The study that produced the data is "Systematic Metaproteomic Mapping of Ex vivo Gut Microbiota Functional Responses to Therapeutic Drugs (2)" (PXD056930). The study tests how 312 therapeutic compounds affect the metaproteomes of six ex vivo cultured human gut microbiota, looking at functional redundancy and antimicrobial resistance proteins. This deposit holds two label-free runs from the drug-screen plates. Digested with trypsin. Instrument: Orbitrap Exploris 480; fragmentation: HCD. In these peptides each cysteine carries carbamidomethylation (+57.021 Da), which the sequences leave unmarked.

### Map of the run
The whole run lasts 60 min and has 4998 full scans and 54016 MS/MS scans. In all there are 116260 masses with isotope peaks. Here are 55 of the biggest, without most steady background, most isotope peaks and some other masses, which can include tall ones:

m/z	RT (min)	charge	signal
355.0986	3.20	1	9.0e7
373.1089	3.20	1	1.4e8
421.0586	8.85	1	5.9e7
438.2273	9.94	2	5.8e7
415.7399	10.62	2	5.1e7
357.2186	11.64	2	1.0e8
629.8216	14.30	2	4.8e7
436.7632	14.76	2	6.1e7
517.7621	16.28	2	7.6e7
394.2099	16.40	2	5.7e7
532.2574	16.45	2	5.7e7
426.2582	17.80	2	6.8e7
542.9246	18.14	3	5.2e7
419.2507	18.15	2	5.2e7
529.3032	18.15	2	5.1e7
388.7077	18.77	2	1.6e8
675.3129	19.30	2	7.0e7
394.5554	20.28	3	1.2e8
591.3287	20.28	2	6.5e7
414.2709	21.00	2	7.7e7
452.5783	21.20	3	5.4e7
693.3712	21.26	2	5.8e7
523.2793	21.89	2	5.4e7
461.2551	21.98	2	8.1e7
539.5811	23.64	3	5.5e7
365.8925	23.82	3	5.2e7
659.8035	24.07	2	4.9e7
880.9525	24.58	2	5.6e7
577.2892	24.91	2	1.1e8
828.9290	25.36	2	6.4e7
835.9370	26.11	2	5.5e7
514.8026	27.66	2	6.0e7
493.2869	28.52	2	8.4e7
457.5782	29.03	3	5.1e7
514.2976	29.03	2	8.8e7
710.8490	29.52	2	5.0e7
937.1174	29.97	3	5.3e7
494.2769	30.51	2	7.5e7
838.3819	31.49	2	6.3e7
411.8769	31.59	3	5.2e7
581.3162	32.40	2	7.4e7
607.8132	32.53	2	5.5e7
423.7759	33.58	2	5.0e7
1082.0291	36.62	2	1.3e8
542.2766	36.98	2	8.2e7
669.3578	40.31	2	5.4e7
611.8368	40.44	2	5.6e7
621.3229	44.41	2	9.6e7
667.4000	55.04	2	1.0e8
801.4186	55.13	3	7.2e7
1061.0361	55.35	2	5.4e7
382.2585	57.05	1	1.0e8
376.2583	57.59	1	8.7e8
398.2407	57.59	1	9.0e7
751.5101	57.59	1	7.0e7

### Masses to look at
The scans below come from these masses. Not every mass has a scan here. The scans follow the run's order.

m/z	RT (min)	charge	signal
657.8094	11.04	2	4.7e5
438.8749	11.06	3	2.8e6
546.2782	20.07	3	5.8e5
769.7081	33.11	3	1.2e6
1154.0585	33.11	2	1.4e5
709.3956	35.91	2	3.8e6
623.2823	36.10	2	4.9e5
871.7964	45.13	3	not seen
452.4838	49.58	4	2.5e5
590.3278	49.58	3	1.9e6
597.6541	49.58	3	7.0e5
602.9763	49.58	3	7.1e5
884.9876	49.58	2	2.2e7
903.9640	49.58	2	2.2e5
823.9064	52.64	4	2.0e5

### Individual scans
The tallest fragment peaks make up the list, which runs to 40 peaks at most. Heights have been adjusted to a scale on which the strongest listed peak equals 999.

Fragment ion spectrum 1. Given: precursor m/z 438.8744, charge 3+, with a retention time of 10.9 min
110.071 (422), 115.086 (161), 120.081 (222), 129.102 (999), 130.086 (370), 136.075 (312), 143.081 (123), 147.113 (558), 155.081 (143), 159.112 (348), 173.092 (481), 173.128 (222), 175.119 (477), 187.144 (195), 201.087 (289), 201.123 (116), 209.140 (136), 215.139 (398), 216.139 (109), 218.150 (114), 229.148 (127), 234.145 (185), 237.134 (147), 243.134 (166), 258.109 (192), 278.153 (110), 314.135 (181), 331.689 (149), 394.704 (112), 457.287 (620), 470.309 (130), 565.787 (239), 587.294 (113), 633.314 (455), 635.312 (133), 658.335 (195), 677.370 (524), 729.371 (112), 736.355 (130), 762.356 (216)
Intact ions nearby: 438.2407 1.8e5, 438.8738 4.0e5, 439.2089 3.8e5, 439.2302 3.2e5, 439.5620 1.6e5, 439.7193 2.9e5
Likeliest peptide: HTHQSEFDVSK (prob. 60%); or something unlisted (prob. 40%)
Fragment annotation:
- 147.113: y1
- 234.145: y2
- 129.102: y1-H2O
- 130.086: y1-NH3
- 110.071: imm H
- 120.081: imm F

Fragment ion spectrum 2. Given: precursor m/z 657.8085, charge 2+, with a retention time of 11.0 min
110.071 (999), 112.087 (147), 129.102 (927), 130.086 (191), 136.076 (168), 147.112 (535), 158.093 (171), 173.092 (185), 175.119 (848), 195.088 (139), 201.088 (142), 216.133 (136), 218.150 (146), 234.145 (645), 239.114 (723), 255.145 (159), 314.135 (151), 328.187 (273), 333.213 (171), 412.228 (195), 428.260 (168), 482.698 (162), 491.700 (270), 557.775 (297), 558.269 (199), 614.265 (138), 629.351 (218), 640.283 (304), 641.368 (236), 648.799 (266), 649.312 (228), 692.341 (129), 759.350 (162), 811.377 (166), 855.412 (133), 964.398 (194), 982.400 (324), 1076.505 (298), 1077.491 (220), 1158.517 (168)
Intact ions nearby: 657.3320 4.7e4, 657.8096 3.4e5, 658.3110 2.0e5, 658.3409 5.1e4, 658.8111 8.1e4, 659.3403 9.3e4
Likeliest peptide: HTHQSEFDVSK (prob. 99%)
Fragment annotation:
- 147.112: y1
- 234.145: y2
- 333.213: y3
- 811.377: y7
- 1076.505: y9
- 239.114: b2
- 982.400: b8
- 491.700: b8++
- 129.102: y1-H2O
- 130.086: y1-NH3
- 216.133: y2-H2O
- 964.398: b8-H2O
- 482.698: b8-H2O++
- 648.799: parent-H2O++
- 110.071: imm H

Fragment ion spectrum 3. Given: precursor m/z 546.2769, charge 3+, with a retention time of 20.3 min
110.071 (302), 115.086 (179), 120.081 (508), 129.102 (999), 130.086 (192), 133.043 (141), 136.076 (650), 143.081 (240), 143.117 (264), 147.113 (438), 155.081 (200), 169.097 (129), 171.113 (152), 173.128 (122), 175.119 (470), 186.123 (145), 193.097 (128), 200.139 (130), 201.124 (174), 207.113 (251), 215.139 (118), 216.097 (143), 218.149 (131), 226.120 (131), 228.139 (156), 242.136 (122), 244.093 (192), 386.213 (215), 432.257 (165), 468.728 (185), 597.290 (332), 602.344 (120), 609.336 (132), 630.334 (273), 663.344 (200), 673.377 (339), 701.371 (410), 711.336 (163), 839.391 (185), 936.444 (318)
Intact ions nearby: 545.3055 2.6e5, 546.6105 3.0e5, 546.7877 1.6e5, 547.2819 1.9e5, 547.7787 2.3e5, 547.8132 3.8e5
Likeliest peptide: RAGTPFAPGANPMHGR (prob. 99%)
Fragment annotation:
- 175.119: y1
- 597.290: y5
- 711.336: y6
- 839.391: y8
- 936.444: y9
- 468.728: y9++
- 386.213: b4
- 242.136: b5++
- 630.334: b6
- 701.371: b7
- 673.377: a7
- 226.120: APG internal
- 110.071: imm H
- 120.081: imm F

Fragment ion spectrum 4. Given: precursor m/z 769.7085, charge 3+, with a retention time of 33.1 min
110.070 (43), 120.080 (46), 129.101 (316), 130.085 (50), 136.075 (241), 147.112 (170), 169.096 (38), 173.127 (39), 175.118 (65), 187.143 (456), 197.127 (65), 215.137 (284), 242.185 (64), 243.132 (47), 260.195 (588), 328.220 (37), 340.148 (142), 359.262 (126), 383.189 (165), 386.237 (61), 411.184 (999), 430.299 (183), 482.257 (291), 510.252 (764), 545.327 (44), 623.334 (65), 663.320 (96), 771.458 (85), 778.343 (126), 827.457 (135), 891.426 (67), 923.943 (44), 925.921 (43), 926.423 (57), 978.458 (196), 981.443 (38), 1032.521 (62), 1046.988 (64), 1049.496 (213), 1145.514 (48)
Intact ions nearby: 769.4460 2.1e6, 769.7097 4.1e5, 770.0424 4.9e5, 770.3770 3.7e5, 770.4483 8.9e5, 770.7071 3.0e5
Likeliest peptide: TILEGCGGKDNIASIDNCITR (prob. 99%)
Fragment annotation:
- 175.118: y1
- 663.320: y5
- 778.343: y6
- 891.426: y7
- 978.458: y8
- 1049.496: y9
- 925.921: y17++
- 1046.988: y19++
- 215.137: b2
- 328.220: b3
- 1145.514: b11
- 981.443: y18-H2O++
- 197.127: b2-H2O
- 187.143: a2
- 926.423: y17++ iso1

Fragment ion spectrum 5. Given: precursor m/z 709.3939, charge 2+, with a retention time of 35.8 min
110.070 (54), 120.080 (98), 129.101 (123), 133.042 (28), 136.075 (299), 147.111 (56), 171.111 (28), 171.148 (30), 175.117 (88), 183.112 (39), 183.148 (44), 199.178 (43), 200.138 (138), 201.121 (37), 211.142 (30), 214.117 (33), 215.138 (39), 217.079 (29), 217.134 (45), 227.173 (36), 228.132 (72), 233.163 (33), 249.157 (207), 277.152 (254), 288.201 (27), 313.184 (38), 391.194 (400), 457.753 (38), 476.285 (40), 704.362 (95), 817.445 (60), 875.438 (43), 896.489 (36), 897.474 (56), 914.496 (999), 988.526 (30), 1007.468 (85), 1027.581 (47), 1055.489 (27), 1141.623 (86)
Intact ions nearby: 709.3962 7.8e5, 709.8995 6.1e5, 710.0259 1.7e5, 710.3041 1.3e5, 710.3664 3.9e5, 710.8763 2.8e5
Likeliest peptide: YLNIPLGSATVNR (prob. 99%)
Fragment annotation:
- 175.117: y1
- 704.362: y7
- 817.445: y8
- 914.496: y9
- 457.753: y9++
- 1027.581: y10
- 1141.623: y11
- 277.152: b2
- 391.194: b3
- 896.489: y9-H2O
- 897.474: y9-NH3
- 249.157: a2
- 171.111: LG internal
- 183.112: TV-H2O internal
- 183.148: IP-CO internal
- 200.138: LN-CO internal
- 201.121: TV internal
- 211.142: IP internal
- 214.117: VN internal
- 228.132: LN internal
- 136.075: imm Y

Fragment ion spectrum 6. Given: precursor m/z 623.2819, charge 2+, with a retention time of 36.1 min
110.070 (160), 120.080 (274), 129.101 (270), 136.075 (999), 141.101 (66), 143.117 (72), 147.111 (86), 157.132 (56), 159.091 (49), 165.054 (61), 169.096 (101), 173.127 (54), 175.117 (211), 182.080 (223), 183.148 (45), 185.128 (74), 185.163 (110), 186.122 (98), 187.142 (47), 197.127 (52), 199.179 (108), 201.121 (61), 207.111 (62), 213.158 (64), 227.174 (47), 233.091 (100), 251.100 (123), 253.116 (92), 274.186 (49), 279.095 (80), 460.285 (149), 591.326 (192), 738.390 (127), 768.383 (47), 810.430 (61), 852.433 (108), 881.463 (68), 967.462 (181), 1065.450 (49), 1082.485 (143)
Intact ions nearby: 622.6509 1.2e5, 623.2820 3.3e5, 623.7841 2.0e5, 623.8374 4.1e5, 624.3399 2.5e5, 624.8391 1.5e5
Likeliest peptide: YDDNFMSVVR (prob. 99%)
Fragment annotation:
- 175.117: y1
- 274.186: y2
- 460.285: y4
- 591.326: y5
- 738.390: y6
- 852.433: y7
- 967.462: y8
- 1082.485: y9
- 279.095: b2
- 1065.450: y9-NH3
- 251.100: a2
- 120.080: imm F
- 136.075: imm Y

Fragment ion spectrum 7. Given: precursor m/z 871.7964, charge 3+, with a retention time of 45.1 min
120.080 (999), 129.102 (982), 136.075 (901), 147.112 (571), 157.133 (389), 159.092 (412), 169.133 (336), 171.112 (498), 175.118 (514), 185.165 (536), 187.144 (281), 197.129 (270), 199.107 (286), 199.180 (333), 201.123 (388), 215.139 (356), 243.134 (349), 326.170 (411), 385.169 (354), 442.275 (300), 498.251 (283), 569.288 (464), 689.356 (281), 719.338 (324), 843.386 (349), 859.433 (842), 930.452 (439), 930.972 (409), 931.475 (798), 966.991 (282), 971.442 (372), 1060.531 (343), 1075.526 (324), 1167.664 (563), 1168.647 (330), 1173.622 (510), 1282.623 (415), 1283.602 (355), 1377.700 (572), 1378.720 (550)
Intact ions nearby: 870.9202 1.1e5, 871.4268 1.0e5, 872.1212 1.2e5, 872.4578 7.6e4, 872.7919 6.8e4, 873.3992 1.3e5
Likeliest peptide: AIPTGEIAPVEGTPFDFTEAKPIGR (prob. 60%); or something unlisted (prob. 40%)
Fragment annotation:
- 175.118: y1
- 442.275: y4
- 1377.700: y12
- 689.356: y12++
- 930.972: y17++
- 569.288: b6
- 157.133: a2
- 326.170: PVE internal
- 385.169: PTGE internal
- 498.251: PTGEI internal
- 120.080: imm F
- 931.475: y17++ iso1

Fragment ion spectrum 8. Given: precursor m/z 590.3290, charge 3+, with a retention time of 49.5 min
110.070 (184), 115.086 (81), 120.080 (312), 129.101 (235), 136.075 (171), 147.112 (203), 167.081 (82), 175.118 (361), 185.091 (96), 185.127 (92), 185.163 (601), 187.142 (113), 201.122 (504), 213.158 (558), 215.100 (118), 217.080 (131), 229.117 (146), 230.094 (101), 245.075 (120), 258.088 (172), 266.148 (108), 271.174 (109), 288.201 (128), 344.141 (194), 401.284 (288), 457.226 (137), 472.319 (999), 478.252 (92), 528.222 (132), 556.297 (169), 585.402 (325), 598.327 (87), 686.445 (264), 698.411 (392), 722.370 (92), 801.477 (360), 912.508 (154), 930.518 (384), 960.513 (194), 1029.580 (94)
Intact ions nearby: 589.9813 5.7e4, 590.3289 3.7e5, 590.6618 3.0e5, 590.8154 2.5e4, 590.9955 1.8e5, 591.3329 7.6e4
Likeliest peptide: VLVDEPSVEDTIAILR (prob. 99%)
Fragment annotation:
- 175.118: y1
- 288.201: y2
- 401.284: y3
- 472.319: y4
- 585.402: y5
- 686.445: y6
- 801.477: y7
- 930.518: y8
- 1029.580: y9
- 213.158: b2
- 556.297: b5
- 271.174: y2-NH3
- 912.508: y8-H2O
- 598.327: y11-H2O++
- 722.370: b7-H2O
- 185.163: a2
- 167.081: PS-H2O internal
- 185.091: PS internal
- 185.127: IA internal
- 201.122: VE-CO internal
- 215.100: VD internal
- 217.080: DT internal
- 229.117: VE internal
- 245.075: DE internal
- 344.141: VDE internal
- 457.226: LVDE internal
- 528.222: PSVED internal

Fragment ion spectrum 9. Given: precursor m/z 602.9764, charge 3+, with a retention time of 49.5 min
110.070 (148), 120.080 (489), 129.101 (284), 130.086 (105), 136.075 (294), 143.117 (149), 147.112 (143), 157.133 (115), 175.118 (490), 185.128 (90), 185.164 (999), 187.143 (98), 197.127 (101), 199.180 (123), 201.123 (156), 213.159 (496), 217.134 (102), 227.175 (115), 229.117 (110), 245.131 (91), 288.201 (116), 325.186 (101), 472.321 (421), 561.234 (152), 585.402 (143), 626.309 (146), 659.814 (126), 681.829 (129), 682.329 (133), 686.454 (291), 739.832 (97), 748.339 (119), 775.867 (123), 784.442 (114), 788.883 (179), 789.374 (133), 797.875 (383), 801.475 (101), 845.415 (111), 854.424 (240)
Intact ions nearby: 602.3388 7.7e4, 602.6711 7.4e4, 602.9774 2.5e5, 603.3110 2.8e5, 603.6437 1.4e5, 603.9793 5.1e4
Against scan 8, this peptide measures about 37.94 Da heavier. Recurring here: scan 8's b2, y1, y2, y4, y5, y6 and y7.
Likeliest peptide: VLVDEPSVEDTIAILR with a calcium ion in place of two protons (+37.947 Da) (unlocalised) (prob. 90%)
Fragment annotation:
- 175.118: y1
- 288.201: y2
- 472.321: y4
- 585.402: y5
- 686.454: y6
- 801.475: y7
- 626.309: y11++
- 748.339: y13++
- 797.875: y14++
- 854.424: y15++
- 213.159: b2
- 784.442: y7-NH3
- 681.829: y12-H2O++
- 682.329: y12-NH3++
- 739.832: y13-NH3++
- 788.883: y14-H2O++
- 789.374: y14-NH3++
- 845.415: y15-H2O++
- 185.164: a2
- 157.133: IA-CO internal
- 185.128: IA internal
- 199.180: IL-CO internal
- 227.175: IL internal

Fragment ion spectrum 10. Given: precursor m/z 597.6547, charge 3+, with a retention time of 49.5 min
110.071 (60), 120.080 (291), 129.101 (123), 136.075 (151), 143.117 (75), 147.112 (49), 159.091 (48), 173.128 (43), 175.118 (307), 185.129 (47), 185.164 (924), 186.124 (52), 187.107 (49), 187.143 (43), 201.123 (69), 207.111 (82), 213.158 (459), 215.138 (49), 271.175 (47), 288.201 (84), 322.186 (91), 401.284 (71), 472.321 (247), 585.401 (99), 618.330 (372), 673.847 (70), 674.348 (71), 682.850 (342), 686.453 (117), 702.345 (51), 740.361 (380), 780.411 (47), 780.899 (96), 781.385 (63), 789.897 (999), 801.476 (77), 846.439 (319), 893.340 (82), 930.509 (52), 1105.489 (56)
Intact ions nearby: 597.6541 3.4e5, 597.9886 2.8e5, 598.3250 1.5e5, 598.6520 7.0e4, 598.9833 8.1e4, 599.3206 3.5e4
Compared with scan 8, the neutral mass is about 21.98 Da heavier. Recurring here: that scan's b2, y1, y2, y3, y4, y5, y6 and y7.
Likeliest peptide: VLVDEPSVEDTIAILR with a sodium ion in place of a proton (+21.982 Da); the site is not settled (prob. 90%)
Fragment annotation:
- 175.118: y1
- 288.201: y2
- 401.284: y3
- 472.321: y4
- 585.401: y5
- 686.453: y6
- 801.476: y7
- 682.850: y12++
- 740.361: y13++
- 789.897: y14++
- 846.439: y15++
- 213.158: b2
- 1105.489: b10
- 271.175: y2-NH3
- 673.847: y12-H2O++
- 780.899: y14-H2O++
- 781.385: y14-NH3++
- 185.164: a2
- 185.129: IA internal
- 187.107: SV internal
- 187.143: TI-CO internal
- 215.138: TI internal
- 674.348: y12-H2O++ iso1

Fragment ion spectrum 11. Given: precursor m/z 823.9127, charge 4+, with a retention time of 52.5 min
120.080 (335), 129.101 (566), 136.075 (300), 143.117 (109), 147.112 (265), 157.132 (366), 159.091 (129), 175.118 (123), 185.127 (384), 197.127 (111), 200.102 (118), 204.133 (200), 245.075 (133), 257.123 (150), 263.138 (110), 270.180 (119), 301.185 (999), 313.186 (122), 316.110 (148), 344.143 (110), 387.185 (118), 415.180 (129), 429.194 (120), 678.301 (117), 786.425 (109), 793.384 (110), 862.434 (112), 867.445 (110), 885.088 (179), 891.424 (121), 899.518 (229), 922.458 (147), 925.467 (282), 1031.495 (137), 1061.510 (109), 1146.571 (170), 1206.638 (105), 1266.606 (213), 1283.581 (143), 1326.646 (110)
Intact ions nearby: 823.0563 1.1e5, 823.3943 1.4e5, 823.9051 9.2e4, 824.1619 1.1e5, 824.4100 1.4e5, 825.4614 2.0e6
Likeliest peptide: none found

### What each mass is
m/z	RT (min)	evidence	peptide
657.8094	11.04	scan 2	HTHQSEFDVSK
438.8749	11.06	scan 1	HTHQSEFDVSK (uncertain)
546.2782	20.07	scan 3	RAGTPFAPGANPMHGR
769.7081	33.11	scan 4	TILEGCGGKDNIASIDNCITR
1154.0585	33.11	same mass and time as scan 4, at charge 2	TILEGCGGKDNIASIDNCITR
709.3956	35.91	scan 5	YLNIPLGSATVNR
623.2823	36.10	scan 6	YDDNFMSVVR
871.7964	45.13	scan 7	AIPTGEIAPVEGTPFDFTEAKPIGR (uncertain)
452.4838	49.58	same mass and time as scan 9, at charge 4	VLVDEPSVEDTIAILR with a calcium ion in place of two protons (+37.947 Da) (unlocalised)
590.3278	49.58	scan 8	VLVDEPSVEDTIAILR
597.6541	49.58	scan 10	VLVDEPSVEDTIAILR with a sodium ion in place of a proton (+21.982 Da) (unlocalised)
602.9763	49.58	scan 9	VLVDEPSVEDTIAILR with a calcium ion in place of two protons (+37.947 Da); the site is not settled
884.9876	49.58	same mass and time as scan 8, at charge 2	VLVDEPSVEDTIAILR
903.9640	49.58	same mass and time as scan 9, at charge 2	VLVDEPSVEDTIAILR plus a calcium ion in place of two protons (+37.947 Da), site not determined
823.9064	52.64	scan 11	unknown